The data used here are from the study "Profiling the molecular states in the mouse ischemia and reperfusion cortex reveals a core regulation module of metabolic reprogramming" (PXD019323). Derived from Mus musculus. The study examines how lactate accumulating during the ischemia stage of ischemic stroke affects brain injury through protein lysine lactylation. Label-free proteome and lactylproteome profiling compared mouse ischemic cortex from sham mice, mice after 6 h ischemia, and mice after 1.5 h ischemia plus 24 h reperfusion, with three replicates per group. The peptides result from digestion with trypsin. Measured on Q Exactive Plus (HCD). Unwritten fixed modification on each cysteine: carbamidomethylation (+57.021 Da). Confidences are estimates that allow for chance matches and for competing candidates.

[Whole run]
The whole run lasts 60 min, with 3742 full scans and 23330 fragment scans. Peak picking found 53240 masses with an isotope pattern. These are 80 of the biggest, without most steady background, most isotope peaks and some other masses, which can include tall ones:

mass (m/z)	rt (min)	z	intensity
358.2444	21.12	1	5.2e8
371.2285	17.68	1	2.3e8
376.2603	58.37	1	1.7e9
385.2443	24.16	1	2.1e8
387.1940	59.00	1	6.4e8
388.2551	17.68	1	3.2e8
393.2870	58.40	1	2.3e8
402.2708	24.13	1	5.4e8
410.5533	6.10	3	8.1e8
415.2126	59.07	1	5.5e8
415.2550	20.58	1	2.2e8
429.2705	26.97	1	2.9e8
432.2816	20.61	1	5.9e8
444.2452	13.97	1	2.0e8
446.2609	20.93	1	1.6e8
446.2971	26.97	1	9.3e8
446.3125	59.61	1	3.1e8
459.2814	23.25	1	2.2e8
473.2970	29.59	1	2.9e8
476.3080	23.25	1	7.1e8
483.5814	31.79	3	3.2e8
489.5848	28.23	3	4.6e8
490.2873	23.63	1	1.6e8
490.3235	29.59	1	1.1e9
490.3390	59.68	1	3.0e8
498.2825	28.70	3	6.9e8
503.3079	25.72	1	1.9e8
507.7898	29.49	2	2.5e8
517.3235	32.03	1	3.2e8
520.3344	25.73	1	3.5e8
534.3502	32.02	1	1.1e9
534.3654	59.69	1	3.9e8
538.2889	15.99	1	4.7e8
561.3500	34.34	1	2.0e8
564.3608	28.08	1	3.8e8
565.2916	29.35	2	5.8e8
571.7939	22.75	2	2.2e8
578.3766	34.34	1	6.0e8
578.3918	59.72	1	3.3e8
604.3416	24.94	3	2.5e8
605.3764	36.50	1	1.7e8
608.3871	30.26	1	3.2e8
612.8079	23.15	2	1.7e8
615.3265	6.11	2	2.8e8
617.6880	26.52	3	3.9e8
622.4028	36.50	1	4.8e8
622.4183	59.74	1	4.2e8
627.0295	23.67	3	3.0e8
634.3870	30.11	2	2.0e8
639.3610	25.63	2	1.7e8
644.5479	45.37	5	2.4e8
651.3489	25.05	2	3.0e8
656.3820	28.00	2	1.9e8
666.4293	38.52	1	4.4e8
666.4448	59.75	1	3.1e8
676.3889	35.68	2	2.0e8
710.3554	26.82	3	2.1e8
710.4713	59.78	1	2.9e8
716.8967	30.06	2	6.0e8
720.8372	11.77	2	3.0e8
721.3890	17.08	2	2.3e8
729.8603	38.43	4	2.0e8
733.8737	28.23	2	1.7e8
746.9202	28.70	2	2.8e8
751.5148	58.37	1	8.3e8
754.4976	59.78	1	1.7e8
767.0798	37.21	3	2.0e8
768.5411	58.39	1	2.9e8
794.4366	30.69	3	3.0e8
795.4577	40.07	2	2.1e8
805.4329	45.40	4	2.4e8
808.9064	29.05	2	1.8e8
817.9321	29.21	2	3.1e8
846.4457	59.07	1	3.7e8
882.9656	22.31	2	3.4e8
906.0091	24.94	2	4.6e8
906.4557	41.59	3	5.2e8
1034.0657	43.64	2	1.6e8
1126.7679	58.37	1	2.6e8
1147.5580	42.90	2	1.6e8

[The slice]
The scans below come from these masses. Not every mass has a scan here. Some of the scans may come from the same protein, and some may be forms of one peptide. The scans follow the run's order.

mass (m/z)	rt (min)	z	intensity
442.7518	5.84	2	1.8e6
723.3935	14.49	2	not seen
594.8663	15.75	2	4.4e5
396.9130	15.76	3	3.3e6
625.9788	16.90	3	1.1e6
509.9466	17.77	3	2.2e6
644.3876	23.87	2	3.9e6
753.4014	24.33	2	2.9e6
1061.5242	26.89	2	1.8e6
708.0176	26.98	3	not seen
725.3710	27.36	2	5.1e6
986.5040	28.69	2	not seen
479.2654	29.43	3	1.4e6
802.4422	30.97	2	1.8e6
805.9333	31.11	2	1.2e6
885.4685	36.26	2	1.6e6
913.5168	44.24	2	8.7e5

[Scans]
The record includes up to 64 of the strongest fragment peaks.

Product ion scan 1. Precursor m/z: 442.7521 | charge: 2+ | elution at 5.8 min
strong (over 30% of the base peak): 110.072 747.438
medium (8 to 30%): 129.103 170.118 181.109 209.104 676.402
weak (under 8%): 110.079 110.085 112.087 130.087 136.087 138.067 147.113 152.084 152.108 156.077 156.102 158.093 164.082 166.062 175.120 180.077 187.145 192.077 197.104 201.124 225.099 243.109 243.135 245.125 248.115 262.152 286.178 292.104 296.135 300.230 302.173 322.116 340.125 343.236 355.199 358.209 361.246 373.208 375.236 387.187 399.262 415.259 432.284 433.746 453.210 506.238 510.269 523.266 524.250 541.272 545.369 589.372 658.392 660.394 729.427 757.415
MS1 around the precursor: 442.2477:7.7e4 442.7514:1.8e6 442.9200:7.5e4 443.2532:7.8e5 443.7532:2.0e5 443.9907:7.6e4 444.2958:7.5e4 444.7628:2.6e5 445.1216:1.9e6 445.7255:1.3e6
Leading candidate: HASK(hib)LSR
Confidence: 0.90
Annotated peaks:
- 110.072: immonium H
- 112.087: immonium R-NH3
- 158.093: y1-NH3
- 175.120: y1
- 181.109: a2
- 201.124: internal LS
- 209.104: b2
- 245.125: y2-NH3
- 262.152: y2
- 296.135: b3
- 302.173: internal SK(hib)
- 355.199: internal ASK(hib)-H2O
- 358.209: y3-NH3
- 373.208: internal ASK(hib)
- 375.236: y3
- 415.259: internal SK(hib)L
- 433.746: parent-H2O^2
- 510.269: b4
- 589.372: y4
- 658.392: y5-H2O
- 676.402: y5
- 729.427: y6-H2O
- 747.438: y6

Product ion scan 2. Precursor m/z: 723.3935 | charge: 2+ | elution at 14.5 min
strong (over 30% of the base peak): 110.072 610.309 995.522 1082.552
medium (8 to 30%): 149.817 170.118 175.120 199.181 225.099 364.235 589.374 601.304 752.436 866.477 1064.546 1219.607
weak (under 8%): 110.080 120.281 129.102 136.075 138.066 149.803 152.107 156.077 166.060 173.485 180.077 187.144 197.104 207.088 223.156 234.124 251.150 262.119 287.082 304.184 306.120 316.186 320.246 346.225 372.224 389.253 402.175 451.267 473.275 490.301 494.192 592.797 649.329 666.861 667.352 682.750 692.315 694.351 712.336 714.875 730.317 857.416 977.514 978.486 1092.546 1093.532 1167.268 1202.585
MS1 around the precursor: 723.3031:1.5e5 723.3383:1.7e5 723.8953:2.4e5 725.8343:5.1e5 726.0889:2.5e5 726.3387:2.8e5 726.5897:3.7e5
Leading candidate: LLHSENYVTK(hib)R
Confidence: 0.90
Annotated peaks:
- 110.072: immonium H
- 136.075: immonium Y
- 175.120: y1
- 197.104: internal HS-CO
- 199.181: a2
- 207.088: internal HS-H2O
- 223.156: internal LH-CO
- 225.099: internal HS
- 251.150: internal LH
- 316.186: internal TK(hib)
- 346.225: b3-H2O
- 364.235: b3
- 372.224: y2-NH3
- 389.253: y2
- 451.267: b4
- 473.275: y3-NH3
- 490.301: y3
- 494.192: internal SENY
- 589.374: y4
- 601.304: y9-H2O^2
- 610.309: y9^2
- 666.861: y10^2
- 694.351: b6
- 714.875: parent-NH3^2
- 752.436: y5
- 857.416: b7
- 866.477: y6
- 977.514: y7-H2O
- 978.486: y7-NH3
- 995.522: y7
- 1064.546: y8-H2O
- 1082.552: y8
- 1202.585: y9-NH3
- 1219.607: y9

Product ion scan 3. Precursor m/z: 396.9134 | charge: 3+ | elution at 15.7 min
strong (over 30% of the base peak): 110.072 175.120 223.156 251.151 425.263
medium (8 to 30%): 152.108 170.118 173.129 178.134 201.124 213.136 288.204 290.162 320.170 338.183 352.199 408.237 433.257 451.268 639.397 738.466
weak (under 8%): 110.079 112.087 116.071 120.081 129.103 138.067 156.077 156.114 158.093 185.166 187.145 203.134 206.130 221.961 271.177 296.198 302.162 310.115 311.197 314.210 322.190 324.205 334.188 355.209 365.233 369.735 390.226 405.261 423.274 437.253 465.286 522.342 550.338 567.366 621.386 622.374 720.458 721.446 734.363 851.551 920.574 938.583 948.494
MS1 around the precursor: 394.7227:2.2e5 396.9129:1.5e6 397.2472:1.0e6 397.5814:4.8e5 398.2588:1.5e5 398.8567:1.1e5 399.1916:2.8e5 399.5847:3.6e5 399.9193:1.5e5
Leading candidate: HISIVK(hib)HLR
Confidence: 0.90
Annotated peaks:
- 110.072: immonium H
- 112.087: immonium R-NH3
- 158.093: y1-NH3
- 173.129: internal IS-CO
- 175.120: y1
- 201.124: internal IS
- 213.136: y3^2
- 223.156: a2
- 251.151: b2
- 271.177: y2-NH3
- 288.204: y2
- 314.210: internal VK(hib)
- 320.170: b3-H2O
- 324.205: internal K(hib)H-CO
- 338.183: b3
- 352.199: internal K(hib)H
- 369.735: y5^2
- 408.237: y3-NH3
- 423.274: a4
- 425.263: y3
- 433.257: b4-H2O
- 451.268: b4
- 465.286: internal K(hib)HL
- 522.342: a5
- 550.338: b5
- 621.386: y4-H2O
- 622.374: y4-NH3
- 639.397: y4
- 721.446: y5-NH3
- 738.466: y5
- 851.551: y6
- 920.574: y7-H2O
- 938.583: y7

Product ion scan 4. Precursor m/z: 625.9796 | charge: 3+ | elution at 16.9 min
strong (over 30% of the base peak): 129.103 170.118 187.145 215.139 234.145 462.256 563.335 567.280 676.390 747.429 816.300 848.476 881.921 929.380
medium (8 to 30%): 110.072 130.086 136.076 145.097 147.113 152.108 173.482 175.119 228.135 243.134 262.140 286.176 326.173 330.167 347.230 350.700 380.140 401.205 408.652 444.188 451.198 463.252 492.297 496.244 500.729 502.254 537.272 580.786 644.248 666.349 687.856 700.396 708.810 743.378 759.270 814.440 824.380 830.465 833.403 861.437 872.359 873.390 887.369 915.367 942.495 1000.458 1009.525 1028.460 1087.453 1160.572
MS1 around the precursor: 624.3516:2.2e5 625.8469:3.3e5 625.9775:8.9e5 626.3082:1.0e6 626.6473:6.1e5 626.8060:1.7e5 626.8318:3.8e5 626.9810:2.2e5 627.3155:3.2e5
Leading candidate: LPCRDDDGVTAK(hib)DLSK
Confidence: 0.90
Annotated peaks:
- 129.103: y1-H2O
- 130.086: y1-NH3
- 147.113: y1
- 234.145: y2
- 347.230: y3
- 401.205: internal AK(hib)D
- 462.256: y4
- 502.254: internal TAK(hib)D
- 644.248: internal PCRDD
- 676.390: y5
- 747.429: y6
- 759.270: internal PCRDDD
- 830.465: y7-H2O
- 848.476: y7
- 872.359: b7
- 881.921: y15^2
- 929.380: b8

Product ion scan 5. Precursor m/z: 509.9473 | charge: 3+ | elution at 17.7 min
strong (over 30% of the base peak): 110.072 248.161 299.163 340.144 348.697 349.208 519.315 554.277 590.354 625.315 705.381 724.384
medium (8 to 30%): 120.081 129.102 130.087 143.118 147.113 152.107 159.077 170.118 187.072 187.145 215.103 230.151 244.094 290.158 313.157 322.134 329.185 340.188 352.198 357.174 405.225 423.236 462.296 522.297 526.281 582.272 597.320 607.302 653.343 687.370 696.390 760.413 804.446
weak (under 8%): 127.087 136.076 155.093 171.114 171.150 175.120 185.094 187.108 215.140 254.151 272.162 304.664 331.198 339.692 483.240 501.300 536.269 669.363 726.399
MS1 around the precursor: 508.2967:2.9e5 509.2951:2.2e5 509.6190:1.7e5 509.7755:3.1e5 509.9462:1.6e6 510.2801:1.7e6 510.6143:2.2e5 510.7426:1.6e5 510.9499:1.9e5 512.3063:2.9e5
Leading candidate: AMHK(hib)AVVDAGITTK
Confidence: 0.90
Annotated peaks:
- 110.072: immonium H
- 129.102: y1-H2O
- 130.087: y1-NH3
- 143.118: internal AV-CO
- 147.113: y1
- 159.077: internal DA-CO
- 171.114: internal AV
- 187.072: internal DA
- 187.108: internal VD-CO
- 187.145: internal IT-CO
- 215.103: internal VD
- 215.140: internal IT
- 230.151: y2-H2O
- 244.094: internal DAG
- 248.161: y2
- 254.151: internal GIT-H2O
- 272.162: internal GIT
- 313.157: b5^2
- 322.134: b3-H2O
- 331.198: y3-H2O
- 340.144: b3
- 349.208: y3
- 352.198: internal HK(hib)
- 423.236: internal HK(hib)A
- 462.296: y4
- 483.240: internal MHK(hib)
- 501.300: y5-H2O
- 519.315: y5
- 526.281: a4
- 536.269: b4-H2O
- 554.277: b4
- 590.354: y6
- 597.320: a5
- 607.302: b5-H2O
- 625.315: b5
- 687.370: y7-H2O
- 696.390: a6
- 705.381: y7
- 724.384: b6
- 804.446: y8

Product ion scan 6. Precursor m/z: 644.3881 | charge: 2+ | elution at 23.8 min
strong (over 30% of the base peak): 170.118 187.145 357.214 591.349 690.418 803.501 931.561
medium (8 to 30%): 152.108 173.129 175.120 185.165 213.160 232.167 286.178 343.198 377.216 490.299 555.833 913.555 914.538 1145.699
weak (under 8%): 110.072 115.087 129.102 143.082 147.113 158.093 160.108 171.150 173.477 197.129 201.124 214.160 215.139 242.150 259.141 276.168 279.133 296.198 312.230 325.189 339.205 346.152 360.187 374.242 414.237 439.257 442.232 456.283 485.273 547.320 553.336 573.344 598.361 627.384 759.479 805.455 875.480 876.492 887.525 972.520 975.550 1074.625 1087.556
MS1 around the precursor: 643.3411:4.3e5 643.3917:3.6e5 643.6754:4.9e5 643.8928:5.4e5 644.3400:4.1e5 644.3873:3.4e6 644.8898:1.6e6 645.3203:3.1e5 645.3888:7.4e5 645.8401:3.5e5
Leading candidate: AAK(hib)QLVTITTR
Confidence: 0.90
Annotated peaks:
- 115.087: a2
- 143.082: b2
- 158.093: y1-NH3
- 173.129: internal VT-CO
- 175.120: y1
- 185.165: internal LV-CO
- 187.145: internal TI-CO
- 197.129: internal TI-H2O
- 201.124: internal VT
- 213.160: internal LV
- 215.139: internal TI
- 242.150: internal QL
- 259.141: y2-NH3
- 276.168: y2
- 286.178: internal AK(hib)
- 339.205: b3-H2O
- 343.198: internal K(hib)Q
- 357.214: b3
- 360.187: y3-NH3
- 377.216: y3
- 414.237: internal AK(hib)Q
- 456.283: b8^2
- 485.273: b4
- 490.299: y4
- 573.344: y9^2
- 591.349: y5
- 598.361: b5
- 690.418: y6
- 803.501: y7
- 913.555: y8-H2O
- 914.538: y8-NH3
- 931.561: y8
- 1145.699: y9

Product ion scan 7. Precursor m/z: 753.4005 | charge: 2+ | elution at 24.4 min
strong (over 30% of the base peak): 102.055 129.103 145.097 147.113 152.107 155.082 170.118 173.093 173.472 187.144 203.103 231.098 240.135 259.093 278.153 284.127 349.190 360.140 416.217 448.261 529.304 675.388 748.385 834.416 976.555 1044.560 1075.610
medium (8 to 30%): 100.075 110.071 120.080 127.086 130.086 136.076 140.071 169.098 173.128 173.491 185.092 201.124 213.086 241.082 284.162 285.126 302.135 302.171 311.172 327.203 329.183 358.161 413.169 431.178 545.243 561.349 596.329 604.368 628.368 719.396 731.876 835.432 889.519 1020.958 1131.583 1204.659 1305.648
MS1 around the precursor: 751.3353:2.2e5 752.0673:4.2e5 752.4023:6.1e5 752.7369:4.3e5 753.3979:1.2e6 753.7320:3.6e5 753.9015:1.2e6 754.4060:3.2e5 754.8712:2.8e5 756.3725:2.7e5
Leading candidate: ATEEVSK(hib)NLVAMK
Confidence: 0.90
Annotated peaks:
- 102.055: immonium E
- 129.103: y1-H2O
- 130.086: y1-NH3
- 145.097: a2
- 147.113: y1
- 155.082: b2-H2O
- 173.093: b2
- 278.153: y2
- 284.127: b3-H2O
- 302.135: b3
- 327.203: internal NLV
- 349.190: y3
- 358.161: internal EEV
- 360.140: internal TEE
- 413.169: b4-H2O
- 416.217: internal SK(hib)N
- 431.178: b4
- 448.261: y4
- 529.304: y9-H2O^2
- 561.349: y5
- 675.388: y6
- 889.519: y7
- 976.555: y8
- 1075.610: y9
- 1204.659: y10

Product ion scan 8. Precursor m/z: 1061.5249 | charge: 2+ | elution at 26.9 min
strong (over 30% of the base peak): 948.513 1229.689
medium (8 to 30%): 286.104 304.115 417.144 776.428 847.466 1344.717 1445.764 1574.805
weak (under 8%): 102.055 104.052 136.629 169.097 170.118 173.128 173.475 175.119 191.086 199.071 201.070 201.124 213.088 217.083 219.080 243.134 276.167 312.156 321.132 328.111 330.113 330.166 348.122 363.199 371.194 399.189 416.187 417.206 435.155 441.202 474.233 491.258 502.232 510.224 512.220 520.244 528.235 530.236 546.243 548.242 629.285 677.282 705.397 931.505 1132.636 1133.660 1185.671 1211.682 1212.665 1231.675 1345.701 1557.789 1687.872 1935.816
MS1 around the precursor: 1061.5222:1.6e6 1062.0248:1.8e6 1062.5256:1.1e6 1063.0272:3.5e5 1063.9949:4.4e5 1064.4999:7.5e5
Leading candidate: MSESLETDPAITAAK(hib)QSTR
Confidence: 0.90
Annotated peaks:
- 102.055: immonium E
- 104.052: immonium M
- 169.097: internal PA
- 173.128: internal SL-CO
- 175.119: y1
- 191.086: a2
- 199.071: internal SE-H2O
- 201.070: b2-H2O
- 201.124: internal SL
- 213.088: internal DP
- 217.083: internal SE
- 219.080: b2
- 243.134: internal LE
- 276.167: y2
- 286.104: internal SES-H2O
- 304.115: internal SES
- 312.156: internal ESL-H2O
- 330.113: b3-H2O
- 330.166: internal ESL
- 348.122: b3
- 363.199: y3
- 417.144: b4-H2O
- 435.155: b4
- 474.233: y4-NH3
- 491.258: y4
- 520.244: a5
- 548.242: b5
- 677.282: b6
- 705.397: y5
- 776.428: y6
- 847.466: y7
- 948.513: y8
- 1132.636: y10
- 1211.682: y11-H2O
- 1212.665: y11-NH3
- 1229.689: y11
- 1344.717: y12
- 1445.764: y13
- 1557.789: y14-NH3
- 1574.805: y14

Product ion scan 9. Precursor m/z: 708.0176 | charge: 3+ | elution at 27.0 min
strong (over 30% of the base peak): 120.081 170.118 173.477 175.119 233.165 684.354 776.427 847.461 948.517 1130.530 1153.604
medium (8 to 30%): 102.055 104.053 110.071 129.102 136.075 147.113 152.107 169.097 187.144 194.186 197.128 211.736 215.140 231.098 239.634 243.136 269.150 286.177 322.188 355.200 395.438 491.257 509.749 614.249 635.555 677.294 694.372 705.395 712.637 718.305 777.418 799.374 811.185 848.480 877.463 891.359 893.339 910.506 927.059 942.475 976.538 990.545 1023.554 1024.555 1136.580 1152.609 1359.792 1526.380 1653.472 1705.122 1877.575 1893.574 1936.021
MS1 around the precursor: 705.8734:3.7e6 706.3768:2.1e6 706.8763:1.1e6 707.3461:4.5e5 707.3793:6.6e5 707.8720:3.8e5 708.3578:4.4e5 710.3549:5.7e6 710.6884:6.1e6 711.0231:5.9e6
Leading candidate: MSESLETDPAITAAK(hib)QSTR
Confidence: 0.40
Annotated peaks:
- 102.055: immonium E
- 104.053: immonium M
- 175.119: y1
- 491.257: y4
- 677.294: b6
- 705.395: y5
- 776.427: y6
- 847.461: y7
- 893.339: b8
- 948.517: y8

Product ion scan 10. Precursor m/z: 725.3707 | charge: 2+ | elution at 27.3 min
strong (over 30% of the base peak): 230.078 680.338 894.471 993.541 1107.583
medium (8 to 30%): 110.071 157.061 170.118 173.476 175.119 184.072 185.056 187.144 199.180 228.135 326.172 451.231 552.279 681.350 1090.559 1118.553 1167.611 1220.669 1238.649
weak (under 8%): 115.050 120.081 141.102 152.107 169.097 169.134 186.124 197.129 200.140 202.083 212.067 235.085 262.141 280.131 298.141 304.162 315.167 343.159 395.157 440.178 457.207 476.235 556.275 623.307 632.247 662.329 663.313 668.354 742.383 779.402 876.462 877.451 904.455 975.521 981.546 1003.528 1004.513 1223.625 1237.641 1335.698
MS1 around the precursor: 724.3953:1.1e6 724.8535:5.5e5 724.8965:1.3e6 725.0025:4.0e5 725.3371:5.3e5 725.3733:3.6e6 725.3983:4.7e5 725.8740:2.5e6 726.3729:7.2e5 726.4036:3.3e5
Leading candidate: DNINVK(hib)QTFER
Confidence: 0.90
Annotated peaks:
- 120.081: immonium F
- 175.119: y1
- 200.140: internal NI-CO
- 202.083: a2
- 212.067: b2-H2O
- 228.135: internal NI
- 230.078: b2
- 304.162: y2
- 315.167: a3
- 343.159: b3
- 440.178: b4-NH3
- 451.231: y3
- 457.207: b4
- 552.279: y4
- 556.275: b5
- 662.329: y5-H2O
- 663.313: y5-NH3
- 680.338: y5
- 876.462: y6-H2O
- 877.451: y6-NH3
- 894.471: y6
- 975.521: y7-H2O
- 993.541: y7
- 1090.559: y8-NH3
- 1107.583: y8
- 1220.669: y9

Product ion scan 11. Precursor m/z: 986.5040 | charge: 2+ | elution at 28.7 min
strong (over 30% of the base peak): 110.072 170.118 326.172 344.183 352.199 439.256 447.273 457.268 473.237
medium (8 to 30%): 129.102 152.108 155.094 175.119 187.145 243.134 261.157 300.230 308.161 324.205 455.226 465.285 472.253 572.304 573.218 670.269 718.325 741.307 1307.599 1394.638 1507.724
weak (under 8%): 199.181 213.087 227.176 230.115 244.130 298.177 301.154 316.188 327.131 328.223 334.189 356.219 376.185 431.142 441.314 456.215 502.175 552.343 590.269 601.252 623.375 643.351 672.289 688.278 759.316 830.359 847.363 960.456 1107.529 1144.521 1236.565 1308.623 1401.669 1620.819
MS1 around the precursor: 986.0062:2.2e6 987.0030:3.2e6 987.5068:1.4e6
Leading candidate: HK(hib)LLSAEFLEQHYDR
Confidence: 0.85
Annotated peaks:
- 110.072: immonium H
- 175.119: y1
- 324.205: a2
- 334.189: b2-H2O
- 352.199: b2
- 447.273: b3-H2O
- 465.285: b3
- 590.269: y4
- 718.325: y5
- 847.363: y6
- 960.456: y7
- 1107.529: y8
- 1236.565: y9
- 1307.599: y10
- 1394.638: y11
- 1507.724: y12
- 1620.819: y13

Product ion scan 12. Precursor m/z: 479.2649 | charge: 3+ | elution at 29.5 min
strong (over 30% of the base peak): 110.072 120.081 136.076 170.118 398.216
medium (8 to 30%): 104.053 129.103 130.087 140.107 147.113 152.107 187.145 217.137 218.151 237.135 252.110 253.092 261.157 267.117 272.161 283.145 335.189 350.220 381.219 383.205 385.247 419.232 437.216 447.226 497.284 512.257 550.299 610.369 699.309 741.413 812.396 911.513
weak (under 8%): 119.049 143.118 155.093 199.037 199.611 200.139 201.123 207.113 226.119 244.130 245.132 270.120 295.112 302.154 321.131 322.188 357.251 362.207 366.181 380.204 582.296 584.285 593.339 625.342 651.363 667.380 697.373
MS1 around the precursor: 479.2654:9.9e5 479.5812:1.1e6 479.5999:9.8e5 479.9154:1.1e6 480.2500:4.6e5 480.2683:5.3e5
Leading candidate: YFK(hib)GLMLVHNK
Confidence: 0.85
Annotated peaks:
- 104.053: immonium M
- 110.072: immonium H
- 120.081: immonium F
- 129.103: y1-H2O
- 130.087: y1-NH3
- 136.076: immonium Y
- 147.113: y1
- 199.611: y3^2
- 217.137: internal LM-CO
- 237.135: internal VH
- 244.130: y2-NH3
- 245.132: internal LM
- 252.110: internal HN
- 261.157: y2
- 272.161: internal K(hib)G
- 283.145: a2
- 302.154: internal GLM
- 350.220: internal LVH
- 362.207: internal FK(hib)
- 380.204: y3-H2O
- 385.247: internal K(hib)GL
- 398.216: y3
- 419.232: internal FK(hib)G
- 497.284: y4
- 582.296: b4
- 593.339: y5-NH3
- 610.369: y5
- 741.413: y6
- 911.513: y8

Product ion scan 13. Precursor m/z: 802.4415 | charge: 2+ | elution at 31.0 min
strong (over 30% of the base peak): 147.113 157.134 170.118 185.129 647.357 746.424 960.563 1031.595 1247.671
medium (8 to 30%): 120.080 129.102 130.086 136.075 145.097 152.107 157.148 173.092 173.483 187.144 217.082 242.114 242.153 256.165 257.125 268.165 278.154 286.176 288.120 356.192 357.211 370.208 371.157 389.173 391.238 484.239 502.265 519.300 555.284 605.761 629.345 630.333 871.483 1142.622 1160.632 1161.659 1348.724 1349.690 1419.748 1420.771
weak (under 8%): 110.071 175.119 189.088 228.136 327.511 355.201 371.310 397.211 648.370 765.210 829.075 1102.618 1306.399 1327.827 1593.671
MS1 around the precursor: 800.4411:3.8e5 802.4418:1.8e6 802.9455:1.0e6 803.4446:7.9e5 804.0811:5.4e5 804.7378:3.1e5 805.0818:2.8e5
Leading candidate: ALATSEAK(hib)VQQLMK
Confidence: 0.90
Annotated peaks:
- 129.102: y1-H2O
- 130.086: y1-NH3
- 145.097: internal AT-CO
- 147.113: y1
- 157.134: a2
- 173.092: internal AT
- 185.129: b2
- 189.088: internal TS
- 217.082: internal SE
- 228.136: internal VQ
- 242.153: internal QL
- 256.165: b3
- 257.125: internal QQ
- 278.154: y2
- 286.176: internal AK(hib)
- 288.120: internal SEA
- 356.192: internal VQQ
- 357.211: b4
- 370.208: internal QQL
- 391.238: y3
- 502.265: y4-NH3
- 519.300: y4
- 555.284: b6-H2O
- 630.333: y5-NH3
- 647.357: y5
- 746.424: y6
- 960.563: y7
- 1031.595: y8
- 1142.622: y9-H2O
- 1160.632: y9
- 1247.671: y10
- 1348.724: y11
- 1419.748: y12

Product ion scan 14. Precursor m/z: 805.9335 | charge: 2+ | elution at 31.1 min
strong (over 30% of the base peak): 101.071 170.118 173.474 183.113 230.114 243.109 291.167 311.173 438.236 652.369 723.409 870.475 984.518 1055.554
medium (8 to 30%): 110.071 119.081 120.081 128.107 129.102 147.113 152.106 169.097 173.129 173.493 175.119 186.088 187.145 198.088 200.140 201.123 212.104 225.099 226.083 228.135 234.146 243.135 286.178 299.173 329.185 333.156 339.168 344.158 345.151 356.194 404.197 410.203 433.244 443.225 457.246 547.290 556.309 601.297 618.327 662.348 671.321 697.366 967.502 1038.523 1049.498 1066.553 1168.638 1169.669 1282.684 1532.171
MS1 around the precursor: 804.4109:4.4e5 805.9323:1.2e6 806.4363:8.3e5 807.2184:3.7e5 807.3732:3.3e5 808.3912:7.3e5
Leading candidate: VTQNLANFAK(hib)FGSK
Confidence: 0.90
Annotated peaks:
- 101.071: immonium Q
- 120.081: immonium F
- 129.102: y1-H2O
- 147.113: y1
- 173.129: a2
- 183.113: b2-H2O
- 186.088: internal AN
- 200.140: internal NL-CO
- 201.123: b2
- 212.104: internal TQ-H2O
- 228.135: internal NL
- 230.114: internal TQ
- 234.146: y2
- 243.109: internal QN
- 286.178: internal AK(hib)
- 291.167: y3
- 299.173: internal NLA
- 311.173: b3-H2O
- 329.185: b3
- 333.156: internal ANF
- 344.158: internal TQN
- 356.194: internal QNL
- 404.197: internal ANFA
- 433.244: internal FAK(hib)
- 438.236: y4
- 443.225: b4
- 547.290: internal NFAK(hib)
- 556.309: b5
- 652.369: y5
- 697.366: y12-NH3^2
- 723.409: y6
- 870.475: y7
- 984.518: y8
- 1038.523: y9-NH3
- 1055.554: y9
- 1168.638: y10
- 1282.684: y11

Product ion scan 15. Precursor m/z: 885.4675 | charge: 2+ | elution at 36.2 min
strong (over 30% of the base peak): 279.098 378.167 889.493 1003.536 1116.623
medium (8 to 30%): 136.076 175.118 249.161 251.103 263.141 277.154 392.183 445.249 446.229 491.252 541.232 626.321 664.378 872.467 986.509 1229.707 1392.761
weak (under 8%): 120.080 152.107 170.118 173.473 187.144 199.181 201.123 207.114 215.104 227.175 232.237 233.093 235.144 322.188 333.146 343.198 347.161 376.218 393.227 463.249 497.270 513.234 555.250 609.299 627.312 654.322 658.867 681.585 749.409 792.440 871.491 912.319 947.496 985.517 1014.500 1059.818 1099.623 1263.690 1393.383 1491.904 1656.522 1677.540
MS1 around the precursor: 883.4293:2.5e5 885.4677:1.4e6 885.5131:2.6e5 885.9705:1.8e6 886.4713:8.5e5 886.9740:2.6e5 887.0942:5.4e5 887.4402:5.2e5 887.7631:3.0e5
Leading candidate: YDVYLINPQGK(hib)AFR
Confidence: 0.90
Annotated peaks:
- 120.080: immonium F
- 136.076: immonium Y
- 175.118: y1
- 199.181: internal LI-CO
- 215.104: internal DV
- 227.175: internal LI
- 235.144: internal VY-CO
- 249.161: internal YL-CO
- 251.103: a2
- 263.141: internal VY
- 277.154: internal YL
- 279.098: b2
- 322.188: y2
- 343.198: internal GK(hib)A
- 378.167: b3
- 393.227: y3
- 445.249: y7^2
- 491.252: internal DVYL
- 497.270: internal PQGK(hib)
- 513.234: a4
- 541.232: b4
- 626.321: a5
- 654.322: b5
- 664.378: y5
- 792.440: y6
- 872.467: y7-NH3
- 889.493: y7
- 986.509: y8-NH3
- 1003.536: y8
- 1116.623: y9
- 1229.707: y10
- 1392.761: y11

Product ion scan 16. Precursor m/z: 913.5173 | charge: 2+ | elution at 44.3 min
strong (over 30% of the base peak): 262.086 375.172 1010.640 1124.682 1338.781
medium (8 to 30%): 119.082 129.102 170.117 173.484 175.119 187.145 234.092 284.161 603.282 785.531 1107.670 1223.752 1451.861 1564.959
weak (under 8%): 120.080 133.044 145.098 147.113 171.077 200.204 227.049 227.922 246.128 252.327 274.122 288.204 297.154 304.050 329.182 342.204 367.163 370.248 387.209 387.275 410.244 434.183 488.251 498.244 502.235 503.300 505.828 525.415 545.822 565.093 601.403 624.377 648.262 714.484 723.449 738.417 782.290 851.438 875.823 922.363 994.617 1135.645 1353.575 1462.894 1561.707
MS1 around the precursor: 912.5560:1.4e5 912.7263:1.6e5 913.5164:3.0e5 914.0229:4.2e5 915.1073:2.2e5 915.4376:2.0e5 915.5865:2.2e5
Leading candidate: TCILDVNPQALK(hib)VLR
Confidence: 0.90
Annotated peaks:
- 133.044: immonium C(cam)
- 175.119: y1
- 234.092: a2
- 246.128: internal CI-CO
- 262.086: b2
- 274.122: internal CI
- 288.204: y2
- 342.204: internal ILD
- 370.248: y3-NH3
- 375.172: b3
- 387.209: internal CIL
- 387.275: y3
- 410.244: internal PQAL
- 488.251: b4
- 502.235: internal CILD
- 505.828: y8^2
- 601.403: y4
- 603.282: b5
- 624.377: internal PQALK(hib)
- 714.484: y5
- 785.531: y6
- 1010.640: y8
- 1107.670: y9-NH3
- 1124.682: y9
- 1223.752: y10
- 1338.781: y11
- 1451.861: y12
- 1564.959: y13

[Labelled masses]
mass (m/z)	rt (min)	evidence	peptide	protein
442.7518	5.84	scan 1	HASK(hib)LSR	Git1
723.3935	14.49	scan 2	LLHSENYVTK(hib)R	Cab39
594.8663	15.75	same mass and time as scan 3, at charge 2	HISIVK(hib)HLR	Git1
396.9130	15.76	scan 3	HISIVK(hib)HLR	Git1
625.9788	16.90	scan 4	LPCRDDDGVTAK(hib)DLSK	Git1
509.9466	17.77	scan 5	AMHK(hib)AVVDAGITTK	Pals2
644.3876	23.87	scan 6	AAK(hib)QLVTITTR	Git1
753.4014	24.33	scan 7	ATEEVSK(hib)NLVAMK	Cab39
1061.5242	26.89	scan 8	MSESLETDPAITAAK(hib)QSTR	Rab3c
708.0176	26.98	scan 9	MSESLETDPAITAAK(hib)QSTR (only a guess)	Rab3c, if the peptide is right
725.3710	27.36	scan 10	DNINVK(hib)QTFER	Rab3c (or a close relative)
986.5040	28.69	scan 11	HK(hib)LLSAEFLEQHYDR	Cab39
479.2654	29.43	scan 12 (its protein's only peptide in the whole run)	YFK(hib)GLMLVHNK	Gnpda1 (rests on one peptide)
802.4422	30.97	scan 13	ALATSEAK(hib)VQQLMK	Git1
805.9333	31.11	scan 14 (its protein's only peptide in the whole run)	VTQNLANFAK(hib)FGSK	Dab2ip (rests on one peptide)
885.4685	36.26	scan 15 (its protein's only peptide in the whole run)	YDVYLINPQGK(hib)AFR	Mecp2 (rests on one peptide)
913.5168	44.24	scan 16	TCILDVNPQALK(hib)VLR	Pals2

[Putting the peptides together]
- Scans 1, 3, 4, 6 and 13: 5 peptides of ARF GTPase-activating protein GIT1 (Git1, Q68FF6). These scans cover residues 44-52, 120-135, 441-454, 592-598 and 756-766 of its 770 residues.
- Scans 2, 7 and 11: 3 peptides of Calcium-binding protein 39 (Cab39, Q06138). These scans cover residues 39-51, 195-209 and 217-227 of its 341 residues.
- Scans 5 and 16: 2 peptides of Protein PALS2 (Pals2, Q9JLB0). These scans cover residues 444-458 and 479-492 of its 553 residues.
- Scans 8 and 10: 2 peptides of Ras-related protein Rab-3C (Rab3c, P62823). These scans cover residues 176-186 and 195-213 of its 227 residues. 1 of the peptides could also come from a close relative. Scan 9 may belong here too.